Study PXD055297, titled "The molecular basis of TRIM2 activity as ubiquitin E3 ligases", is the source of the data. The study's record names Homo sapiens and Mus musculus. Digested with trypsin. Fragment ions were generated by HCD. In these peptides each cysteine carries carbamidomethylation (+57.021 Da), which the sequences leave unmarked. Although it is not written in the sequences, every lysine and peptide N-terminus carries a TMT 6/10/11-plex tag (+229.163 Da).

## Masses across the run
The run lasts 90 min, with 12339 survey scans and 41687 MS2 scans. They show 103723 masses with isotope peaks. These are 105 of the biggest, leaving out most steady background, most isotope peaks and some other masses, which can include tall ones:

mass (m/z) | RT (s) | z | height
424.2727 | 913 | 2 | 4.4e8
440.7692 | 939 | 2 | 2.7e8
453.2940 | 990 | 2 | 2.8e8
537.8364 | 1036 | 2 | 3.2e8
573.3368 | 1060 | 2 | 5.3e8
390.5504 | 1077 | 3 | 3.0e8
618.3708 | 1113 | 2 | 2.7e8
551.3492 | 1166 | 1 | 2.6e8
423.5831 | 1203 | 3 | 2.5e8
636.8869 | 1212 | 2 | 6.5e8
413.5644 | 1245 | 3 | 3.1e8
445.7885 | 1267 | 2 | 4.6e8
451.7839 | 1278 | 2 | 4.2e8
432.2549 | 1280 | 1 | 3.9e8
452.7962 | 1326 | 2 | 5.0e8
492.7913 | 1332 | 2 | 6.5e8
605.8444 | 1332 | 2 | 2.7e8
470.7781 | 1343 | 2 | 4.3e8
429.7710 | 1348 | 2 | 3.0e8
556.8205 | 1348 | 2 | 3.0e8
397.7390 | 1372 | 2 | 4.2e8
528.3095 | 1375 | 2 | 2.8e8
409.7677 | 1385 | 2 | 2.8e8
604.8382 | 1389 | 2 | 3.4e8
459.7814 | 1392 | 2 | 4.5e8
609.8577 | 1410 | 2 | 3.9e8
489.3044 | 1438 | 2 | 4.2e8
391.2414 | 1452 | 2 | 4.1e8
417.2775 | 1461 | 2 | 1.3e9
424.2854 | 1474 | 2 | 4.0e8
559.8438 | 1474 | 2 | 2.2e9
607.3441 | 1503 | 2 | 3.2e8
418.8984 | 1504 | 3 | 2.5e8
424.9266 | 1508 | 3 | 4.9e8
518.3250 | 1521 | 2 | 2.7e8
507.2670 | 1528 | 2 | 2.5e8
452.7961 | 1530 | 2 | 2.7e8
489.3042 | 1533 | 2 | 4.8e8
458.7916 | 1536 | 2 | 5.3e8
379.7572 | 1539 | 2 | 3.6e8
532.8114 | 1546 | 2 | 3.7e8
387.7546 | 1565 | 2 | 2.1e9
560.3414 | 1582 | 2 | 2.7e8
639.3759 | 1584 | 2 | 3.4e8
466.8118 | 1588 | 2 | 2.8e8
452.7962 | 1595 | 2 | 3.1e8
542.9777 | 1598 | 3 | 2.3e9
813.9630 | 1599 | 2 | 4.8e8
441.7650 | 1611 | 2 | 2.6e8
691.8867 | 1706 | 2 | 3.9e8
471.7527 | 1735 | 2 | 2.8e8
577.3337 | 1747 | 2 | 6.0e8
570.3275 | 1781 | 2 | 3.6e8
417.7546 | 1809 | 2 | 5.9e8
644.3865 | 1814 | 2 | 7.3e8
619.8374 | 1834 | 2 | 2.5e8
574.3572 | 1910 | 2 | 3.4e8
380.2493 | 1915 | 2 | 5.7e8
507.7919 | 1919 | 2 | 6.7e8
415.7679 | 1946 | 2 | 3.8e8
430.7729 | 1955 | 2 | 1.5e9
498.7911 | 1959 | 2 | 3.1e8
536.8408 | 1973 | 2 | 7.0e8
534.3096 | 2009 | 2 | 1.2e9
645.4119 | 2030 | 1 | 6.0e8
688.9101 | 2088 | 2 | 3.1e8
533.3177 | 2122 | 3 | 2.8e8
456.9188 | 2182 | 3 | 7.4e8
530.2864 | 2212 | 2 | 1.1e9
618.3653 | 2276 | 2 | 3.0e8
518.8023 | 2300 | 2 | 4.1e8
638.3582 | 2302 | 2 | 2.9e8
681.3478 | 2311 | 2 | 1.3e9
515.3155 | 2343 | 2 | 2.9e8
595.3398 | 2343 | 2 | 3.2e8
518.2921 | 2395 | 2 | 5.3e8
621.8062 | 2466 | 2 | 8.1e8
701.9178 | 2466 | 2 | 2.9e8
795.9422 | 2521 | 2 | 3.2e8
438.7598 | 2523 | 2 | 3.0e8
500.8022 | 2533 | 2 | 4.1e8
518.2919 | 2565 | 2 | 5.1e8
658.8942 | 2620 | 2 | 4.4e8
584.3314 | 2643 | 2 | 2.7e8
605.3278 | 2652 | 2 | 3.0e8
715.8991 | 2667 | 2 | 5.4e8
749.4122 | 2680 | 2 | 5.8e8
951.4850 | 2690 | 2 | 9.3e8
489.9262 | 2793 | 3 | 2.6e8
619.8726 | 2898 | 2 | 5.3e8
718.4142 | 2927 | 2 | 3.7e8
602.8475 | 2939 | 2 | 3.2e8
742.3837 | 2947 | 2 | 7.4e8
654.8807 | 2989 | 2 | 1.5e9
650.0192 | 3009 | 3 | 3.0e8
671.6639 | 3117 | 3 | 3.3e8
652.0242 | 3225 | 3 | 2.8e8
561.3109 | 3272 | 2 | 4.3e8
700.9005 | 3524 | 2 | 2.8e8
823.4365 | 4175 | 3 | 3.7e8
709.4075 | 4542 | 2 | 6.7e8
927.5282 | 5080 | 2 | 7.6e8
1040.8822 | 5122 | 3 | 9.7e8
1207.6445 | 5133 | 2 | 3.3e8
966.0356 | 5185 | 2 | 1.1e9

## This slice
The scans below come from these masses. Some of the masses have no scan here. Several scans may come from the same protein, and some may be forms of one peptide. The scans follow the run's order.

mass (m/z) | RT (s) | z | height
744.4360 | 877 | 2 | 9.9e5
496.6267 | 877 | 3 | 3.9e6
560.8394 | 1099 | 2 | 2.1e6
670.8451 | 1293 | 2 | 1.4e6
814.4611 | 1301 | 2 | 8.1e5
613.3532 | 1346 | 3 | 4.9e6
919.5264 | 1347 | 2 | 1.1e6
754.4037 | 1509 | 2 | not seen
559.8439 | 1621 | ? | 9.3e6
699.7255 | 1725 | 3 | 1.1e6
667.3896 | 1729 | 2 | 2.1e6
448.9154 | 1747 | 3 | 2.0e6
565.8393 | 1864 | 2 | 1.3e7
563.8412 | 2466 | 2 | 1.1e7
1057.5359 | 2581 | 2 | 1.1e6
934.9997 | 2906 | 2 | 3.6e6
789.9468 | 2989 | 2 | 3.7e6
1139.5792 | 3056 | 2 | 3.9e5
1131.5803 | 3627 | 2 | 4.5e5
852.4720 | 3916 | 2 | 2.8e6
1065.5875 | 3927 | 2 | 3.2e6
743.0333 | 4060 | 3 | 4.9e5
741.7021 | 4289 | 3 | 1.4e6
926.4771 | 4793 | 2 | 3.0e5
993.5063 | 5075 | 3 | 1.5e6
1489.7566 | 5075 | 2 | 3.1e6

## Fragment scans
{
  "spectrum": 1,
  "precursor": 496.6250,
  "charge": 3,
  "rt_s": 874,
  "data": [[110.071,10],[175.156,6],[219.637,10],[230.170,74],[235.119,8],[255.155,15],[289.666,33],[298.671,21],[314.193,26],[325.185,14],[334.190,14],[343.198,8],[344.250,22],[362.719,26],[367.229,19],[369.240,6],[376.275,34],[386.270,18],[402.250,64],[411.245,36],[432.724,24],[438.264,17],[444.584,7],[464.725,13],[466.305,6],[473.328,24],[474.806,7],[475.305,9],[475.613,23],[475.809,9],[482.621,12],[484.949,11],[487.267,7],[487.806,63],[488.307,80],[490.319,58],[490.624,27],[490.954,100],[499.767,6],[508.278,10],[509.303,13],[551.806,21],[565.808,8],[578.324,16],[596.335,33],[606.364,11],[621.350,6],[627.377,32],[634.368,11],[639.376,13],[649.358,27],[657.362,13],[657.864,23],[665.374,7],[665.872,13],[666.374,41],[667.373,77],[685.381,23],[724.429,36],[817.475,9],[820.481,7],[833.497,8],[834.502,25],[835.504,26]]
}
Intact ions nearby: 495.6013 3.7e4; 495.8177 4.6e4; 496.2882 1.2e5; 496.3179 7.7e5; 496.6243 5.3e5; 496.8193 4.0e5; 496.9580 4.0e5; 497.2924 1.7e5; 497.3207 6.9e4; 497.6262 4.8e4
Sequence: HAASAPPHNK
Estimated confidence: 90%
From: PHD finger protein 3 (Phf3, B2RQG2)
Ions assigned: H immonium at 110.071; b2^2 at 219.637; intact tag at 230.170; PH internal at 235.119; b3^2 at 255.155; b4-H2O^2 at 289.666; b4^2 at 298.671; y3^2 at 314.193; b5-H2O^2 at 325.185; b5^2 at 334.190; y4^2 at 362.719; b1 at 367.229; y1 at 376.275; y5^2 at 411.245; b2 at 438.264; y2 at 490.319; b8^2 at 499.767; b3 at 509.303; b4-H2O at 578.324; b4 at 596.335; y3 at 627.377; a5 at 639.376; b5-H2O at 649.358; b5 at 667.373; y4 at 724.429

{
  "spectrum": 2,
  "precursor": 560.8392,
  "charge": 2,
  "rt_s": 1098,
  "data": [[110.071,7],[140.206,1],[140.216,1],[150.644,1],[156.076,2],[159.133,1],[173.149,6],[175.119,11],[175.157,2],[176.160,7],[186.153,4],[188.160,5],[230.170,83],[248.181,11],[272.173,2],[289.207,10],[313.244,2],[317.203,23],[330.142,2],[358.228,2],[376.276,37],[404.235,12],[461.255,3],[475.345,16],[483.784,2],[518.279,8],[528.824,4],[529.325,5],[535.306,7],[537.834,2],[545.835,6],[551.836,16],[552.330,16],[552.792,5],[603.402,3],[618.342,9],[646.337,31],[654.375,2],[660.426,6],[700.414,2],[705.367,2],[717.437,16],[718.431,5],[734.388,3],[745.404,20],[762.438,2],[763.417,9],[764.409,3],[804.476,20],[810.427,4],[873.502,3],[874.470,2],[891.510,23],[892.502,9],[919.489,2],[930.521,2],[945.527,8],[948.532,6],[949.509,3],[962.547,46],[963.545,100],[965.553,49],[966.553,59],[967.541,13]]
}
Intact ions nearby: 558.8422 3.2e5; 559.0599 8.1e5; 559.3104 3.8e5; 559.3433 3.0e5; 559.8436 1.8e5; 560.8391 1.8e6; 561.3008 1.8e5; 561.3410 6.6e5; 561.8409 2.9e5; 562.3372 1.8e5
Sequence: SSGGQVK
Estimated confidence: 99%
From: E3 ubiquitin-protein ligase TTC3 (Ttc3, O88196)
Ions assigned: intact tag at 230.170; a1 at 289.207; b1 at 317.203; SGGQ internal at 330.142; y1 at 376.276; b2 at 404.235; b3 at 461.255; y2 at 475.345; b4 at 518.279; precursor-H2O^2 at 551.836; precursor-NH3^2 at 552.330; y3 at 603.402; a5 at 618.342; b5 at 646.337; y4 at 660.426; y5-NH3 at 700.414; b6 at 745.404; y6 at 804.476

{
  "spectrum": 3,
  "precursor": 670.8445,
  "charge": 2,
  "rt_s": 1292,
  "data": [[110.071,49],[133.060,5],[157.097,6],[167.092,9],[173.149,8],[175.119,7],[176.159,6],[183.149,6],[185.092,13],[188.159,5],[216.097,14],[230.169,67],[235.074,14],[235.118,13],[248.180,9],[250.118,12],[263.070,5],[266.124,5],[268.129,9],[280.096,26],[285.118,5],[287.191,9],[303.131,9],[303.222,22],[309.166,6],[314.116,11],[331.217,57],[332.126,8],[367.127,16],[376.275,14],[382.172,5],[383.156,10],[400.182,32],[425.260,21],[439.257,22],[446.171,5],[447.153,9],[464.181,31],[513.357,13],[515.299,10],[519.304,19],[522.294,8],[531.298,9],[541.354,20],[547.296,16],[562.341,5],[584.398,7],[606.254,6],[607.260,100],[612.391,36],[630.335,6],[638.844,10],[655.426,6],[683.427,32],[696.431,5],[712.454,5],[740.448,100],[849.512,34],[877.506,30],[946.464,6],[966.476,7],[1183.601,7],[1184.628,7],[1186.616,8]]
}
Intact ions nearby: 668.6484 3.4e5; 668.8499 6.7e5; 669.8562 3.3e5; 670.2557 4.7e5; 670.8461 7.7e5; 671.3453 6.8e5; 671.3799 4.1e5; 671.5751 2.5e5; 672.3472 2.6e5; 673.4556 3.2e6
Sequence: TPIAAGHPSM[+15.9949]N
Estimated confidence: 99%
From: Isocitrate dehydrogenase [NAD] subunit alpha, mitochondrial (Idh3a, Q9D6R2)
Ions assigned: H immonium at 110.071; y1 at 133.060; PS-CO internal at 157.097; PS internal at 185.092; y2-CH4SO at 216.097; intact tag at 230.169; SM[+15.9949] internal at 235.074; HP internal at 235.118; y2-NH3 at 263.070; AGH internal at 266.124; y2 at 280.096; y3-CH4SO at 303.131; a1 at 303.222; PSM[+15.9949]-H2O internal at 314.116; b1 at 331.217; PSM[+15.9949] internal at 332.126; y3 at 367.127; y4-CH4SO at 400.182; b7^2 at 439.257; y4-H2O at 446.171; y4-NH3 at 447.153; y4 at 464.181; a3 at 513.357; b9-H2O^2 at 522.294; b9^2 at 531.298; b3 at 541.354; PIAAGH internal at 547.296; a4 at 584.398; b4 at 612.391; precursor-CH4SO^2 at 638.844; b5 at 683.427; a6 at 712.454; b6 at 740.448; a7 at 849.512; b7 at 877.506

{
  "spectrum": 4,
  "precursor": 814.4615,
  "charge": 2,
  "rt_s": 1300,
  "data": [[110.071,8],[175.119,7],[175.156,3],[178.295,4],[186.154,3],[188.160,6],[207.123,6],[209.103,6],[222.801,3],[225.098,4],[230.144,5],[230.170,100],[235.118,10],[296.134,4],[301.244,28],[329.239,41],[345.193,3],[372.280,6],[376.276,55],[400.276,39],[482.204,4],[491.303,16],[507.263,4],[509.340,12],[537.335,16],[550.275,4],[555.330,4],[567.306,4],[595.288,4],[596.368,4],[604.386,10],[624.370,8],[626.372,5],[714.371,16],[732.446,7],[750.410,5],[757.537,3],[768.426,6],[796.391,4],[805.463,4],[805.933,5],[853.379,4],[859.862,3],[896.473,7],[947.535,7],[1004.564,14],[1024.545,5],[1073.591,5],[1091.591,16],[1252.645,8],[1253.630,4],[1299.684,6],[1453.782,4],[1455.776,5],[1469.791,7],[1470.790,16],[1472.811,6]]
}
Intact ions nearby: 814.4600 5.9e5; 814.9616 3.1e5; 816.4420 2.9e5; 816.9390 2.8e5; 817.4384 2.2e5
Sequence: VAHSGSQQIDK
Estimated confidence: 99%
From: SCY1-like protein 2 (Scyl2, Q8CFE4)
Ions assigned: H immonium at 110.071; AH internal at 209.103; HS internal at 225.098; intact tag at 230.170; AHS internal at 296.134; a1 at 301.244; b1 at 329.239; a2 at 372.280; y1 at 376.276; b2 at 400.276; y2 at 491.303; a3 at 509.340; b3 at 537.335; a4 at 596.368; y3 at 604.386; b4 at 624.370; y4 at 732.446; b6-H2O at 750.410; b6 at 768.426; precursor-H2O^2 at 805.463; b7 at 896.473; y6 at 947.535; y7 at 1004.564; b8 at 1024.545; y8 at 1091.591; b10 at 1252.645; y10 at 1299.684

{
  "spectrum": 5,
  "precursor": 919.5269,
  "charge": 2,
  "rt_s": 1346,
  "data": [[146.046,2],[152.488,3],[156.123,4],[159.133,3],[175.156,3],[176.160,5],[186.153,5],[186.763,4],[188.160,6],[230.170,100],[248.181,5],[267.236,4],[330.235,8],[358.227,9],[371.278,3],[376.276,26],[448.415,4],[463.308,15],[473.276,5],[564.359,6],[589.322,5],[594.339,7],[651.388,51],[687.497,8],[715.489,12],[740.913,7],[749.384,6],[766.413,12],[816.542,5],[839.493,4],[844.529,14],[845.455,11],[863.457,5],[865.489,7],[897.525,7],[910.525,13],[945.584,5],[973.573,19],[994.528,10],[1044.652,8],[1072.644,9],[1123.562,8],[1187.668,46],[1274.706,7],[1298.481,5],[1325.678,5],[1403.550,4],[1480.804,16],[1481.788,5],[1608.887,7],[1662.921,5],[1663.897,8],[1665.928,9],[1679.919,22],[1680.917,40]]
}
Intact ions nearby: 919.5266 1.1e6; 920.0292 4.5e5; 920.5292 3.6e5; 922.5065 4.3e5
Sequence: QKEEVDSTSK
Estimated confidence: 99%
From: PHD finger protein 3 (Phf3, B2RQG2)
Ions assigned: intact tag at 230.170; a1 at 330.235; b1 at 358.227; y1 at 376.276; y2 at 463.308; y3 at 564.359; b6^2 at 594.339; y4 at 651.388; a2 at 687.497; b2 at 715.489; y9^2 at 740.913; y5-NH3 at 749.384; y5 at 766.413; a3 at 816.542; b3 at 844.529; y6 at 865.489; precursor-H2O^2 at 910.525; a4 at 945.584; b4 at 973.573; y7 at 994.528; a5 at 1044.652; b5 at 1072.644; y8 at 1123.562; b6 at 1187.668; b7 at 1274.706

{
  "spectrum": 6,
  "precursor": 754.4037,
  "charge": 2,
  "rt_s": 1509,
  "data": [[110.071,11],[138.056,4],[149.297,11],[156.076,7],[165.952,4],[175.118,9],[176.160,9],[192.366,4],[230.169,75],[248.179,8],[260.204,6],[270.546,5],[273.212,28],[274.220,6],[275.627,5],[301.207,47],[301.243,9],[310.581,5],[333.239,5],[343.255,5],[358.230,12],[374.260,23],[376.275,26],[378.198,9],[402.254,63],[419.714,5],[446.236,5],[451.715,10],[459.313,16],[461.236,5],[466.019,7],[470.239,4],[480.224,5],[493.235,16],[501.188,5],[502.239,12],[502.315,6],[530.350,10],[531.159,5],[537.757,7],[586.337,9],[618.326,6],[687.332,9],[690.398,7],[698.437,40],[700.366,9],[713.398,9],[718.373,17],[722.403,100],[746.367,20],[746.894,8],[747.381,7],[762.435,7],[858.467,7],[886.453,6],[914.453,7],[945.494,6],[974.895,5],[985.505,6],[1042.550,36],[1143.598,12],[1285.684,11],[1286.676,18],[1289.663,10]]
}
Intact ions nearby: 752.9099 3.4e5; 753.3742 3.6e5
Sequence: ATPSCPAAM[+15.9949]K
Estimated confidence: 99%
From: Transmembrane protein 214 (Tmem214, Q8BM55)
Ions assigned: intact tag at 230.169; a1 at 273.212; b1 at 301.207; a2 at 374.260; y1 at 376.275; b2 at 402.254; y2-CH4SO at 459.313; y3-CH4SO at 530.350; b4 at 586.337; y5-CH4SO at 698.437; a5 at 718.373; precursor-CH4SO^2 at 722.403; b5 at 746.367; y5 at 762.435; y6-CH4SO at 858.467; b7 at 914.453; y7-CH4SO at 945.494; y8-CH4SO at 1042.550; y9-CH4SO at 1143.598

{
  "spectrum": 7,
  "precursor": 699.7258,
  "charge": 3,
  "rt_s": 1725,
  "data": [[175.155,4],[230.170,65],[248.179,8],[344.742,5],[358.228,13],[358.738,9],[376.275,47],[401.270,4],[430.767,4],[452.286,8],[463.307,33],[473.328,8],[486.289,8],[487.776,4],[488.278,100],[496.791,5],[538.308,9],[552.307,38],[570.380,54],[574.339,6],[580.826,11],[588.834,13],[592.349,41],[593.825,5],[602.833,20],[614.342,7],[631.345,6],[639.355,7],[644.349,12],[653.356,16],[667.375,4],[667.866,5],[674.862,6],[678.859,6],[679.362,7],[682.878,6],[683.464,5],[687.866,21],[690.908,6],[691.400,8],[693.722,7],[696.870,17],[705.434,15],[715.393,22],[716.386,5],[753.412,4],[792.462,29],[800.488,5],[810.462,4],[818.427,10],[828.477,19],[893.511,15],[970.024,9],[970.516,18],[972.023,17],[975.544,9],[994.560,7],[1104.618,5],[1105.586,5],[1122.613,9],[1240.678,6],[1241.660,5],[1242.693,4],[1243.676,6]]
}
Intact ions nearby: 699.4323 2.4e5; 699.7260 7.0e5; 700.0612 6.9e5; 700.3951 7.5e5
Sequence: KEGSDQTTSIESK
Estimated confidence: 99%
From: PHD finger protein 3 (Phf3, B2RQG2)
Ions assigned: intact tag at 230.170; b2^2 at 358.738; y1 at 376.275; b4^2 at 430.767; y2 at 463.307; b5^2 at 488.278; b6^2 at 552.307; y3-H2O at 574.339; y3 at 592.349; b7-H2O^2 at 593.825; b7^2 at 602.833; b8-H2O^2 at 644.349; b8^2 at 653.356; b9-H2O^2 at 687.866; precursor-H2O^3 at 693.722; b9^2 at 696.870; y4 at 705.434; b10^2 at 753.412; y5 at 792.462; y6 at 893.511; b5 at 975.544; y7 at 994.560; y8-NH3 at 1105.586; y8 at 1122.613

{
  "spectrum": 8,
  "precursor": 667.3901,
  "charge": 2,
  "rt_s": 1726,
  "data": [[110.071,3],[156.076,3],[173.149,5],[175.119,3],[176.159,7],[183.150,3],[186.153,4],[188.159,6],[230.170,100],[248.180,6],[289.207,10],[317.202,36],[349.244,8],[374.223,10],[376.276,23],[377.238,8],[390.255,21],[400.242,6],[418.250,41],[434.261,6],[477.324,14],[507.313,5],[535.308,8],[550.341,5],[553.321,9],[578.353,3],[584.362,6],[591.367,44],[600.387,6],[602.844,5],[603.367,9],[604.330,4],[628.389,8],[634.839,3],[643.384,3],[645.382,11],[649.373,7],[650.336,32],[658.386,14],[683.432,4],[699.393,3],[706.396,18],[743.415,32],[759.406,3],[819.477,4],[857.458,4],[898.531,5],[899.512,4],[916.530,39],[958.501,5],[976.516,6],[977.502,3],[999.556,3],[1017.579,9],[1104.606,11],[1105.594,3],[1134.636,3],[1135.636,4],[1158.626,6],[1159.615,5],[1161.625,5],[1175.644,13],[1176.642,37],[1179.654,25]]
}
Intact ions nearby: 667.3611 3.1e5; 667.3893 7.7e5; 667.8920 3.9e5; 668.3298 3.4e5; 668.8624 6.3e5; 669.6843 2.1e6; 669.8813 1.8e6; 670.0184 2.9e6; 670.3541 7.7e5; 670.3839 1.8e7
Sequence: STPIDNTK
Estimated confidence: 99%
From: SCY1-like protein 2 (Scyl2, Q8CFE4)
Ions assigned: intact tag at 230.170; a1 at 289.207; b1 at 317.202; y1 at 376.276; a2 at 390.255; b2-H2O at 400.242; b2 at 418.250; y2 at 477.324; y3 at 591.367; b4 at 628.389; precursor-H2O^2 at 658.386; y4 at 706.396; b5 at 743.415; y5 at 819.477; b6 at 857.458; y6-NH3 at 899.512; y6 at 916.530; b7 at 958.501; y7 at 1017.579

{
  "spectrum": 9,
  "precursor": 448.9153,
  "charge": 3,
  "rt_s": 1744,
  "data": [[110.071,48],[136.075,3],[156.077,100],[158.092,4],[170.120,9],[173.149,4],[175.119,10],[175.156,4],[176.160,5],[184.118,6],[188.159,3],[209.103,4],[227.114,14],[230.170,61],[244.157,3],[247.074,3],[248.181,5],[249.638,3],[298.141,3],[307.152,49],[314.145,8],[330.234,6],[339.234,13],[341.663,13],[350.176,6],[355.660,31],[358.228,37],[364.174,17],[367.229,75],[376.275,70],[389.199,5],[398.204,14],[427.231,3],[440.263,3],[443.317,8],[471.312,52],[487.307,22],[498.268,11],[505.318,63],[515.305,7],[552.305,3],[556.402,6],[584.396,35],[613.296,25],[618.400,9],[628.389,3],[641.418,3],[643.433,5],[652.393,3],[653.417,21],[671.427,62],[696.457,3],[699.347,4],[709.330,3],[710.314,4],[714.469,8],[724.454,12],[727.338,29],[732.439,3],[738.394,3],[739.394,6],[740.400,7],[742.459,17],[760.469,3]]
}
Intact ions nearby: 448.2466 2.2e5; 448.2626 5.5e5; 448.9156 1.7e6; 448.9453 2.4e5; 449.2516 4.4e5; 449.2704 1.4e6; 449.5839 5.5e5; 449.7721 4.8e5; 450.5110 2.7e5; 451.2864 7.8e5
Sequence: HMDNLEK
Estimated confidence: 99%
From: Integrin alpha-6 (Itga6, Q61739)
Ions assigned: H immonium at 110.071; b1^2 at 184.118; intact tag at 230.170; y2-H2O^2 at 244.157; MD internal at 247.074; b2^2 at 249.638; b3^2 at 307.152; a1 at 339.234; b4-NH3^2 at 355.660; b4^2 at 364.174; b1 at 367.229; y1 at 376.275; y2-H2O at 487.307; b2 at 498.268; y2 at 505.318; b3 at 613.296; y3 at 618.400; a4 at 699.347; b4-H2O at 709.330; b4-NH3 at 710.314; b4 at 727.338; y4 at 732.439

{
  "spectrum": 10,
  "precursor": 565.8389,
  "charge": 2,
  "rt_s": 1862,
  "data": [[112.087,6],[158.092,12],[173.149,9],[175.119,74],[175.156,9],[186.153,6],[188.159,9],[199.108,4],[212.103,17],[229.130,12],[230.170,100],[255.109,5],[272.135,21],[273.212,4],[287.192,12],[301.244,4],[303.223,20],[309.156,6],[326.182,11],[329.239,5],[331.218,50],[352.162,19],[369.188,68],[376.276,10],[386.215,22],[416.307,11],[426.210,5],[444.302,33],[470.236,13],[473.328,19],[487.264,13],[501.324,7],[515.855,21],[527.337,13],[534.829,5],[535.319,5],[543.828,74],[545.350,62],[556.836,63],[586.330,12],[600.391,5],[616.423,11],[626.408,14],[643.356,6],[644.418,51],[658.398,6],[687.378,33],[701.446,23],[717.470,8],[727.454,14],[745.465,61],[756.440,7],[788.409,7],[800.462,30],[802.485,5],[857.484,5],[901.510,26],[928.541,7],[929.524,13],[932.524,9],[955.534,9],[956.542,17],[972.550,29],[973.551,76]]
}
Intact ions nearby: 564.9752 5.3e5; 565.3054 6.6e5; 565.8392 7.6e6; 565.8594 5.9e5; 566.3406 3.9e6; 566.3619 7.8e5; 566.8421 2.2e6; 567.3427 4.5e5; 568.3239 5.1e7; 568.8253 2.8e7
Sequence: TITVTPNR
Estimated confidence: 99%
From: Integrin alpha-6 (Itga6, Q61739)
Ions assigned: R-NH3 immonium at 112.087; y1-NH3 at 158.092; y1 at 175.119; TP internal at 199.108; PN internal at 212.103; intact tag at 230.170; y2-NH3 at 272.135; a1 at 303.223; b1 at 331.218; y3-NH3 at 369.188; y3 at 386.215; a2 at 416.307; b2 at 444.302; y4-NH3 at 470.236; y4 at 487.264; b3-H2O at 527.337; b3 at 545.350; precursor-H2O^2 at 556.836; y5 at 586.330; a4 at 616.423; b4-H2O at 626.408; b4 at 644.418; y6 at 687.378; a5 at 717.470; b5-H2O at 727.454; b5 at 745.465; y7 at 800.462

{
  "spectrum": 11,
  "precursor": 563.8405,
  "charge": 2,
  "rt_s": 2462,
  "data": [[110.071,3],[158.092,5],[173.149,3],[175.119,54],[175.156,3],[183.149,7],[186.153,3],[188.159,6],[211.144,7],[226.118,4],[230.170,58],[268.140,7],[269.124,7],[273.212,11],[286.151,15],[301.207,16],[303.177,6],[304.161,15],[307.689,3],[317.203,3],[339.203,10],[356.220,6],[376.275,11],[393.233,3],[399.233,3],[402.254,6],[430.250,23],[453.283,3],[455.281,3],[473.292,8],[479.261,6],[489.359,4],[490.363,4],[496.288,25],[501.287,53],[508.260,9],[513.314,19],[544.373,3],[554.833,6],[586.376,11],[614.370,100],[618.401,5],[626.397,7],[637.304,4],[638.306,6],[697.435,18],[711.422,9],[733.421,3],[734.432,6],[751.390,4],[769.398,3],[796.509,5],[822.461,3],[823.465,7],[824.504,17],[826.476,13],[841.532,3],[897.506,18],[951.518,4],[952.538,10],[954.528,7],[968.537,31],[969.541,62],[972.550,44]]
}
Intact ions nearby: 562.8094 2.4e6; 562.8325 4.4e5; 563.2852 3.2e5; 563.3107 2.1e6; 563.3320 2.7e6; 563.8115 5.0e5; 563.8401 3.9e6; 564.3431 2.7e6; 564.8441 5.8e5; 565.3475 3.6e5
Sequence: AEALPLQR
Estimated confidence: 99%
From: Integrin alpha-6 (Itga6, Q61739)
Ions assigned: y1-NH3 at 158.092; y1 at 175.119; LP-CO internal at 183.149; LP internal at 211.144; intact tag at 230.170; a1 at 273.212; y2-NH3 at 286.151; b1 at 301.207; y2 at 303.177; PLQ internal at 339.203; y3-NH3 at 399.233; a2 at 402.254; b2 at 430.250; a3 at 473.292; y4-NH3 at 496.288; b3 at 501.287; y4 at 513.314; precursor-H2O^2 at 554.833; a4 at 586.376; b4 at 614.370; y5 at 626.397; y6 at 697.435; b5 at 711.422; a6 at 796.509; b6 at 824.504; y7 at 826.476

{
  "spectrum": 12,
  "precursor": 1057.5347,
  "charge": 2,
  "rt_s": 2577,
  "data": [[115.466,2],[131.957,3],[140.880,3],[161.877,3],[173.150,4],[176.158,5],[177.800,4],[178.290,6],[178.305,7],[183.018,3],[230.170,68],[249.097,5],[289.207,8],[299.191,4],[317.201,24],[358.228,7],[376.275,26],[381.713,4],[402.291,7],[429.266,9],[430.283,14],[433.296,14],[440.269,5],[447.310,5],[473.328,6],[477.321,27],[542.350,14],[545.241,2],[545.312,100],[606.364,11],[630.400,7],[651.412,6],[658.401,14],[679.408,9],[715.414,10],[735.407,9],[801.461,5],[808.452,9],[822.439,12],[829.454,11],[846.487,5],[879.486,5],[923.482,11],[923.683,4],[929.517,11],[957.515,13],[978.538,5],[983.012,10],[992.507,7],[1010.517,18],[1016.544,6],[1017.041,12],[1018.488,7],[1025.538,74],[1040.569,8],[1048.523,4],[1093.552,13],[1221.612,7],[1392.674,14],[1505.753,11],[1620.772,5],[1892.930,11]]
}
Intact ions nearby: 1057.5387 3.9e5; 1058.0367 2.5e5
Sequence: SLDIGNQM[+15.9949]STSEETK
Estimated confidence: 99%
From: SCY1-like protein 2 (Scyl2, Q8CFE4)
Ions assigned: intact tag at 230.170; a1 at 289.207; b1 at 317.201; y1 at 376.275; a2 at 402.291; b2 at 430.283; y2 at 477.321; b3 at 545.312; y3 at 606.364; a4 at 630.400; b4 at 658.401; b5 at 715.414; y4 at 735.407; a6 at 801.461; y5 at 822.439; b6 at 829.454; y6 at 923.482; a7 at 929.517; b7 at 957.515; y7-H2O at 992.507; y7 at 1010.517; precursor-CH4SO^2 at 1025.538; precursor-H2O^2 at 1048.523; y8-CH4SO at 1093.552; y9-CH4SO at 1221.612; y11-CH4SO at 1392.674; y12-CH4SO at 1505.753

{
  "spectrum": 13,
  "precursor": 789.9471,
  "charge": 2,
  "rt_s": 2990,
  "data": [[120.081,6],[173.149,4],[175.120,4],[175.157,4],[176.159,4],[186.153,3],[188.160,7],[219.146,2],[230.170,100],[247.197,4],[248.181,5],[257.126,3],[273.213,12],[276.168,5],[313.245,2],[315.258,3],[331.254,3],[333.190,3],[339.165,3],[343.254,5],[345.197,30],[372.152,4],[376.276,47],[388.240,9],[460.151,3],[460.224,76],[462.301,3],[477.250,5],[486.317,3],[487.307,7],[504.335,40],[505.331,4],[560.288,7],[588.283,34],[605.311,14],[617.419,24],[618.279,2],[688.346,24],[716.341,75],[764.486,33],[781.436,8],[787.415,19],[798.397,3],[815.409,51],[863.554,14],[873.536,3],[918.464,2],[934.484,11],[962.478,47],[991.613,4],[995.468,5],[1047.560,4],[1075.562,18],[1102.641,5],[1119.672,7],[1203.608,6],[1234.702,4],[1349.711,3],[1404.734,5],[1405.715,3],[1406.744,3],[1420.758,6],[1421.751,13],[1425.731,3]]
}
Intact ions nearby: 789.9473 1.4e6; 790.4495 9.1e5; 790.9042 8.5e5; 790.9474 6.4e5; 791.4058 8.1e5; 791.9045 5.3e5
Sequence: DDQQVFIQK
Estimated confidence: 99%
From: BTB/POZ domain-containing protein KCTD3 (Kctd3, Q8BFX3) (or a close relative)
Ions assigned: F immonium at 120.081; intact tag at 230.170; QQ internal at 257.126; b1 at 345.197; DQQ internal at 372.152; y1 at 376.276; b2 at 460.224; y2-NH3 at 487.307; y2 at 504.335; a3 at 560.288; b3 at 588.283; y3 at 617.419; a4 at 688.346; b4 at 716.341; y4 at 764.486; precursor-NH3^2 at 781.436; a5 at 787.415; b5 at 815.409; y5 at 863.554; a6 at 934.484; b6 at 962.478; y6 at 991.613; b7 at 1075.562; y7-NH3 at 1102.641; y7 at 1119.672; y8 at 1234.702

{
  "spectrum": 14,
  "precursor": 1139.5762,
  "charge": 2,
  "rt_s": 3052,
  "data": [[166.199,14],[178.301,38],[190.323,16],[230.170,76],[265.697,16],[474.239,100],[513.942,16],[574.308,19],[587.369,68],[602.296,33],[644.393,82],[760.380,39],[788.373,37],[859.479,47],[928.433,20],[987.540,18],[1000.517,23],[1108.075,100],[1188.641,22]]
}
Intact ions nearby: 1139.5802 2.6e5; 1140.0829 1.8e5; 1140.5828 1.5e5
Sequence: EDQWM[+15.9949]GVTVQSQGPGGK
Estimated confidence: 90%
From: Integrin alpha-6 (Itga6, Q61739)
Ions assigned: intact tag at 230.170; b2 at 474.239; y4 at 587.369; b3 at 602.296; y5 at 644.393; a4 at 760.380; b4 at 788.373; y7 at 859.479; b6-CH4SO at 928.433; y8 at 987.540

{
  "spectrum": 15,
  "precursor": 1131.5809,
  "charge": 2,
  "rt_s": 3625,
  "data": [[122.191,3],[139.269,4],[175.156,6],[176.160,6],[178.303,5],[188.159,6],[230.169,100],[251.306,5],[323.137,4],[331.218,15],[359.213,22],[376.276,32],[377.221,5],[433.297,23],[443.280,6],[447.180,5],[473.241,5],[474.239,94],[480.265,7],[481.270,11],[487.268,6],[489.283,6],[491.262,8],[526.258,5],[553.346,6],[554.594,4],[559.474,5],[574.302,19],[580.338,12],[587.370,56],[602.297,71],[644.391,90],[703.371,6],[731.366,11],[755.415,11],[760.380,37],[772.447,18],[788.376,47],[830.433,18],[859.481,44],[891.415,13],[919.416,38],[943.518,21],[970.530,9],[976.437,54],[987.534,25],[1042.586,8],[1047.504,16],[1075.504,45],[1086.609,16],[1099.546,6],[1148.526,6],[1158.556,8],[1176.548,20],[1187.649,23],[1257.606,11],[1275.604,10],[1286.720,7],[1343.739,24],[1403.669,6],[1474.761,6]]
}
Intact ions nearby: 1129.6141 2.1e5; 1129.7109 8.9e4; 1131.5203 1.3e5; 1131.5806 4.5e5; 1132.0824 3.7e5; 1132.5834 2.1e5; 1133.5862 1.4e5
Compared with scan 14, this peptide measures about 15.99 Da lighter. Shared peaks include that scan's b2, b3, b4, y4, y5, y7 and y8.
Sequence: EDQWMGVTVQSQGPGGK
Estimated confidence: 99%
From: Integrin alpha-6 (Itga6, Q61739)
Ions assigned: intact tag at 230.169; a1 at 331.218; b1 at 359.213; y1 at 376.276; y2 at 433.297; b2 at 474.239; a3 at 574.302; y4 at 587.370; b3 at 602.297; y5 at 644.391; y6-NH3 at 755.415; a4 at 760.380; y6 at 772.447; b4 at 788.376; y7 at 859.481; a5 at 891.415; b5 at 919.416; b6 at 976.437; y8 at 987.534; a7 at 1047.504; b7 at 1075.504; y9 at 1086.609; b8-H2O at 1158.556; b8 at 1176.548; y10 at 1187.649; b9-H2O at 1257.606; b9 at 1275.604; y11 at 1286.720; y12 at 1343.739; b10 at 1403.669

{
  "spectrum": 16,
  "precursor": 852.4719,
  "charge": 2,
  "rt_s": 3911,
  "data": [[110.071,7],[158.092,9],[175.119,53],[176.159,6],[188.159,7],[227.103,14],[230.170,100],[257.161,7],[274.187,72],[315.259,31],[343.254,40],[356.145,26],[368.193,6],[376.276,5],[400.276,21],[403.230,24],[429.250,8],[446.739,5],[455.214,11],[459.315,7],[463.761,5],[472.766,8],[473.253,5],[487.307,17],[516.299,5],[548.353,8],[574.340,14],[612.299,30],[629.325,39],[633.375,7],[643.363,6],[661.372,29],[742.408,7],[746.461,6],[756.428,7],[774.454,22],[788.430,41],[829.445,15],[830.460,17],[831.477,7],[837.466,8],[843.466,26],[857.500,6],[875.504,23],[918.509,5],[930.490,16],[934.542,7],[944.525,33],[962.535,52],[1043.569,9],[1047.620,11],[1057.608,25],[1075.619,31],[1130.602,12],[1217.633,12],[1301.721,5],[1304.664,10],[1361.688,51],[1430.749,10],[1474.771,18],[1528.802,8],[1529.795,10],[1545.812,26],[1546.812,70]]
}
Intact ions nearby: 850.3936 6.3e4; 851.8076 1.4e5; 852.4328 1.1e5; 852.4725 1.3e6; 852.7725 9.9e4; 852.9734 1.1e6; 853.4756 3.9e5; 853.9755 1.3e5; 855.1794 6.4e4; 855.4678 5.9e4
Sequence: LGSSSLTSIPEEVR
Estimated confidence: 99%
From: SCY1-like protein 2 (Scyl2, Q8CFE4)
Ions assigned: y1-NH3 at 158.092; y1 at 175.119; PE internal at 227.103; intact tag at 230.170; y2-NH3 at 257.161; y2 at 274.187; a1 at 315.259; b1 at 343.254; PEE internal at 356.145; b2 at 400.276; y3 at 403.230; PEEV internal at 455.214; a3 at 459.315; b3 at 487.307; b4 at 574.340; y5-NH3 at 612.299; y5 at 629.325; a5 at 633.375; b5-H2O at 643.363; b5 at 661.372; y6 at 742.408; a6 at 746.461; b6 at 774.454; y7 at 829.445; precursor-H2O^2 at 843.466; b7-H2O at 857.500; b7 at 875.504; y8 at 930.490; a8 at 934.542; b8-H2O at 944.525; b8 at 962.535; y9 at 1043.569; a9 at 1047.620; b9-H2O at 1057.608; b9 at 1075.619; y10 at 1130.602; y11 at 1217.633; b11 at 1301.721; y12 at 1304.664; y13 at 1361.688; b12 at 1430.749

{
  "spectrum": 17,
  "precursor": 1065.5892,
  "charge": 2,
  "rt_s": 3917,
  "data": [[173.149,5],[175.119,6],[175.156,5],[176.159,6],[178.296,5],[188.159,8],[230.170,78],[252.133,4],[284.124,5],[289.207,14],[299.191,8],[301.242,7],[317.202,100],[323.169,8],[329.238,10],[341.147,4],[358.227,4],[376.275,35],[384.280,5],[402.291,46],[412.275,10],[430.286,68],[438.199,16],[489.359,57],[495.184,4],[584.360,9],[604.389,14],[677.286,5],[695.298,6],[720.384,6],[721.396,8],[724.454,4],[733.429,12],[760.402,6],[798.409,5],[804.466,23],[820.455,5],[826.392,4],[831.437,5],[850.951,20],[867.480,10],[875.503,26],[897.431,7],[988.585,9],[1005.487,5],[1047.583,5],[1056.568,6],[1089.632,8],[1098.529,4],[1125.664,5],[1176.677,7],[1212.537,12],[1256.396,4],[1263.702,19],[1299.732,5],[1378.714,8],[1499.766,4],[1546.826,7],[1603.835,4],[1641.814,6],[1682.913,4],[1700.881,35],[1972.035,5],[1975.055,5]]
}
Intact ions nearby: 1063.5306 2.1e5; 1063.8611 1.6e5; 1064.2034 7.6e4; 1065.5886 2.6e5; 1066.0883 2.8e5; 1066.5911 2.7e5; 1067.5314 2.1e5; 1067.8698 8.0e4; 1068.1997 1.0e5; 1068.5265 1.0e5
Sequence: SIPGPADSSTLAAEDLK
Estimated confidence: 99%
From: E3 ubiquitin-protein ligase TTC3 (Ttc3, O88196)
Ions assigned: intact tag at 230.170; PGP internal at 252.133; PAD internal at 284.124; a1 at 289.207; b1 at 317.202; PGPA internal at 323.169; GPAD internal at 341.147; y1 at 376.275; a2 at 402.291; b2-H2O at 412.275; b2 at 430.286; PGPAD internal at 438.199; y2 at 489.359; b4 at 584.360; y3 at 604.389; y4 at 733.429; y5 at 804.466; y15^2 at 850.951; b7 at 867.480; y6 at 875.503; y7 at 988.585; y8 at 1089.632; y9 at 1176.677; y10 at 1263.702; y11 at 1378.714; y13 at 1546.826; y14 at 1603.835; b15 at 1641.814; y15 at 1700.881

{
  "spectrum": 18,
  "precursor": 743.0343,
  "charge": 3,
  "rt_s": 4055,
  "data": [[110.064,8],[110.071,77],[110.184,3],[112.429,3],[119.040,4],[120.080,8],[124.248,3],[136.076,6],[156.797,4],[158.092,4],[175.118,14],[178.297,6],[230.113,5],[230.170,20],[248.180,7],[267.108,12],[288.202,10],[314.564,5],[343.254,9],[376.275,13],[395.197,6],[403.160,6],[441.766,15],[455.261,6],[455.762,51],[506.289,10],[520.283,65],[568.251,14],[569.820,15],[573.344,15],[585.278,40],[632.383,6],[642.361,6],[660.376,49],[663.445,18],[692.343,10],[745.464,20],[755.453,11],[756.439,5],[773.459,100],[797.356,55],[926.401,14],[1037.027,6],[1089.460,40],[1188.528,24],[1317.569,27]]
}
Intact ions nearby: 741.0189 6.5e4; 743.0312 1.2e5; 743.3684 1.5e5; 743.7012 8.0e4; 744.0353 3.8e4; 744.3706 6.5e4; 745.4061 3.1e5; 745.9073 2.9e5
Sequence: LTESLHEVYEPDW[+3.9949]YGR
Estimated confidence: 90%
From: Amphiphysin (Amph, Q7TQF7)
Ions assigned: H immonium at 110.071; Y immonium at 136.076; y1-NH3 at 158.092; y1 at 175.118; intact tag at 230.170; HE internal at 267.108; b1 at 343.254; PDW[+3.9949] internal at 403.160; b6^2 at 455.762; b7^2 at 520.283; y4-NH3 at 568.251; b8^2 at 569.820; b3 at 573.344; y4 at 585.278; a4 at 632.383; b4-H2O at 642.361; b4 at 660.376; a5 at 745.464; b5-H2O at 755.453; b5 at 773.459; y6 at 797.356; y7 at 926.401; y8 at 1089.460; y9 at 1188.528; y10 at 1317.569

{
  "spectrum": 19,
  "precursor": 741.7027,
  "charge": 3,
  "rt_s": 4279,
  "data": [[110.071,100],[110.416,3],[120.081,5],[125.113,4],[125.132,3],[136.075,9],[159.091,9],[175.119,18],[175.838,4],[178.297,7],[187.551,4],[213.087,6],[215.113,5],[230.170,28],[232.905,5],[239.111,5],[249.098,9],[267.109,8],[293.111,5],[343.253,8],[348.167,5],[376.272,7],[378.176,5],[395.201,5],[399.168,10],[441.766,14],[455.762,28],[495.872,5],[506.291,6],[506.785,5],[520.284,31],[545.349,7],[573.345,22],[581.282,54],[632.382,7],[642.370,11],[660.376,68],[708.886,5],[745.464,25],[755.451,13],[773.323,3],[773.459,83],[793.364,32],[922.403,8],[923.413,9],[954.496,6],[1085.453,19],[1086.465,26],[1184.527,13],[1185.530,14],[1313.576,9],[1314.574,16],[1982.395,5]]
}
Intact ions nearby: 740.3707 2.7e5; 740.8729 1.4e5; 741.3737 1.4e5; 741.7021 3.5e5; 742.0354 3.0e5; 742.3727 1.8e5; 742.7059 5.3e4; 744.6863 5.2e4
Against scan 18, the neutral mass is about 3.99 Da lighter. The peaks in common include that scan's b1, b3, b4, b5, b6^2, b7^2 and y1. Moved by the same mass: scan 18's y4 to 581.282, y6 to 793.364, y7 to 922.403, y9 to 1184.527, y10 to 1313.576.
Sequence: LTESLHEVYEPDWYGR
Estimated confidence: 99%
From: Amphiphysin (Amph, Q7TQF7)
Ions assigned: H immonium at 110.071; Y immonium at 136.075; W immonium at 159.091; y1 at 175.119; PD internal at 213.087; y2-NH3 at 215.113; intact tag at 230.170; HE-CO internal at 239.111; HE-H2O internal at 249.098; HE internal at 267.109; YE internal at 293.111; b1 at 343.253; y3-NH3 at 378.176; y3 at 395.201; PDW internal at 399.168; b6^2 at 455.762; b7^2 at 520.284; a3 at 545.349; b3 at 573.345; y4 at 581.282; a4 at 632.382; b4-H2O at 642.370; b4 at 660.376; a5 at 745.464; b5-H2O at 755.451; b5 at 773.459; y6 at 793.364; y7 at 922.403; y7 iso1 at 923.413; y9 at 1184.527; y9 iso1 at 1185.530; y10 at 1313.576

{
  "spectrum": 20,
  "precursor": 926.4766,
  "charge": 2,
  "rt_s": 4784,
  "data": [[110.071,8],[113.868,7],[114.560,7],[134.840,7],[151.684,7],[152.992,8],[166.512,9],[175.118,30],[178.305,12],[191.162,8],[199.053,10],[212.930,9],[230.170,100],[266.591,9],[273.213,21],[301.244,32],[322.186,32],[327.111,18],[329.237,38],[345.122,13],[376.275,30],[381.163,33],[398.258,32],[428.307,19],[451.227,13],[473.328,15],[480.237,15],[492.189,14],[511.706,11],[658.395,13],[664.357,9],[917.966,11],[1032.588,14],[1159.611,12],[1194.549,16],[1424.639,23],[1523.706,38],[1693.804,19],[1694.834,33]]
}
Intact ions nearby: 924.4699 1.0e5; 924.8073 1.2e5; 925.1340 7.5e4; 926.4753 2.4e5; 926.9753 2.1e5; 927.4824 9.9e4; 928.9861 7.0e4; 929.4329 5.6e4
Sequence: VVTENCNLLEEFR
Estimated confidence: 95%
From: E3 ubiquitin-protein ligase TTC3 (Ttc3, O88196)
Ions assigned: y1 at 175.118; intact tag at 230.170; a1 at 301.244; y2 at 322.186; b1 at 329.237; b2 at 428.307; y3 at 451.227; b4 at 658.395; precursor-NH3^2 at 917.966; y9 at 1194.549; y11 at 1424.639; y12 at 1523.706

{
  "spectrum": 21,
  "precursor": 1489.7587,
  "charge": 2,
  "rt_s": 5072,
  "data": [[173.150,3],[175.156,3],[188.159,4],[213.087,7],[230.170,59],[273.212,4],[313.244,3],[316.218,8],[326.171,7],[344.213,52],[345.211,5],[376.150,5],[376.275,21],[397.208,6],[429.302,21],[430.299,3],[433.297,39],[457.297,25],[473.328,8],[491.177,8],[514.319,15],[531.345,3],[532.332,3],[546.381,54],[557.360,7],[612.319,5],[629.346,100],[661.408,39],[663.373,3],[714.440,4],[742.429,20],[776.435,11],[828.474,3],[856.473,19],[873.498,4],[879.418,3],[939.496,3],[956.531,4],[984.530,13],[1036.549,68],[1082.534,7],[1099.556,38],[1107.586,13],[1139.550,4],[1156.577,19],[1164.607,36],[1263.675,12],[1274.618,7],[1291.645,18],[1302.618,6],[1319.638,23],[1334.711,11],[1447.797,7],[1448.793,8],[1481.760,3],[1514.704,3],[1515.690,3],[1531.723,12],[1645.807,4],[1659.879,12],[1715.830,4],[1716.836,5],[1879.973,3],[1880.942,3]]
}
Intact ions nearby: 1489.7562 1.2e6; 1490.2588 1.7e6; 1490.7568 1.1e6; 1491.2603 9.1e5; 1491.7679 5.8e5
Sequence: NIGDINQDGYPDIAVGAPYDDLGK
Estimated confidence: 99%
From: Integrin alpha-6 (Itga6, Q61739)
Ions assigned: PD internal at 213.087; intact tag at 230.170; a1 at 316.218; PDI internal at 326.171; b1 at 344.213; YPD internal at 376.150; y1 at 376.275; PDIA internal at 397.208; a2 at 429.302; y2 at 433.297; b2 at 457.297; PYDD internal at 491.177; b3 at 514.319; y3 at 546.381; b4-NH3 at 612.319; b4 at 629.346; y4 at 661.408; b5 at 742.429; y5 at 776.435; a6 at 828.474; b6 at 856.473; y6 at 939.496; a7 at 956.531; b7 at 984.530; y7 at 1036.549; b8-NH3 at 1082.534; b8 at 1099.556; y8 at 1107.586; b9-NH3 at 1139.550; b9 at 1156.577; y9 at 1164.607; y10 at 1263.675; a10 at 1291.645; b10-NH3 at 1302.618; b10 at 1319.638; y11 at 1334.711; y12 at 1447.797; y12 iso1 at 1448.793; b12-NH3 at 1514.704; b12 at 1531.723; y14 at 1659.879; b14 at 1715.830; b14 iso1 at 1716.836; y16 at 1879.973

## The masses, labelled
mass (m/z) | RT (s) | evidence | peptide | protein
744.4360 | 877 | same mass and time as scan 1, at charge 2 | HAASAPPHNK | Phf3
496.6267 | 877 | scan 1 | HAASAPPHNK | Phf3
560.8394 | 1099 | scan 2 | SSGGQVK | Ttc3
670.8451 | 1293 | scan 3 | TPIAAGHPSM[+15.9949]N | Idh3a
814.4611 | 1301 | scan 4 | VAHSGSQQIDK | Scyl2
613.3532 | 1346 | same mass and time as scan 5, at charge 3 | QKEEVDSTSK | Phf3
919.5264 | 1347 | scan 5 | QKEEVDSTSK | Phf3
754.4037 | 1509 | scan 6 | ATPSCPAAM[+15.9949]K | Tmem214
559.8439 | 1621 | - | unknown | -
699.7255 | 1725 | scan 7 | KEGSDQTTSIESK | Phf3
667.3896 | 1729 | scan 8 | STPIDNTK | Scyl2
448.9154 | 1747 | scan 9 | HMDNLEK | Itga6
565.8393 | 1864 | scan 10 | TITVTPNR | Itga6
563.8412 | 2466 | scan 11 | AEALPLQR | Itga6
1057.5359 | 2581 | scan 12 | SLDIGNQM[+15.9949]STSEETK | Scyl2
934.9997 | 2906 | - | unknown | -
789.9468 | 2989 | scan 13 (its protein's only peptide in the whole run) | DDQQVFIQK | Kctd3 (or a close relative) (rests on one peptide)
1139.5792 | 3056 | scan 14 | EDQWM[+15.9949]GVTVQSQGPGGK | Itga6
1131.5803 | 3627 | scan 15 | EDQWMGVTVQSQGPGGK | Itga6
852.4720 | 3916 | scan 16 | LGSSSLTSIPEEVR | Scyl2
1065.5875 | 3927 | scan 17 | SIPGPADSSTLAAEDLK | Ttc3
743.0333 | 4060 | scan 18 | LTESLHEVYEPDW[+3.9949]YGR | Amph
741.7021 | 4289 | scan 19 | LTESLHEVYEPDWYGR | Amph
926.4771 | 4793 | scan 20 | VVTENCNLLEEFR | Ttc3
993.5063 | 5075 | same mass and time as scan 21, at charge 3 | NIGDINQDGYPDIAVGAPYDDLGK | Itga6
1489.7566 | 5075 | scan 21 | NIGDINQDGYPDIAVGAPYDDLGK | Itga6

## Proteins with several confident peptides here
- Scans 1, 5 and 7: 3 peptides of PHD finger protein 3 (Phf3, B2RQG2). These scans cover residues 677-689, 1073-1082 and 1663-1672 of its 2025 residues.
- Scans 2, 17 and 20: 3 peptides of E3 ubiquitin-protein ligase TTC3 (Ttc3, O88196). These scans cover residues 208-220, 729-735 and 1228-1244 of its 1979 residues.
- Scans 4, 8, 12 and 16: 4 peptides of SCY1-like protein 2 (Scyl2, Q8CFE4). These scans cover residues 288-301, 622-647 and 759-766 of its 930 residues.
- Scans 9, 10, 11, 14, 15 and 21: 5 peptides of Integrin alpha-6 (Itga6, Q61739). These scans cover residues 69-76, 111-127, 383-406, 473-480 and 1071-1077 of its 1091 residues.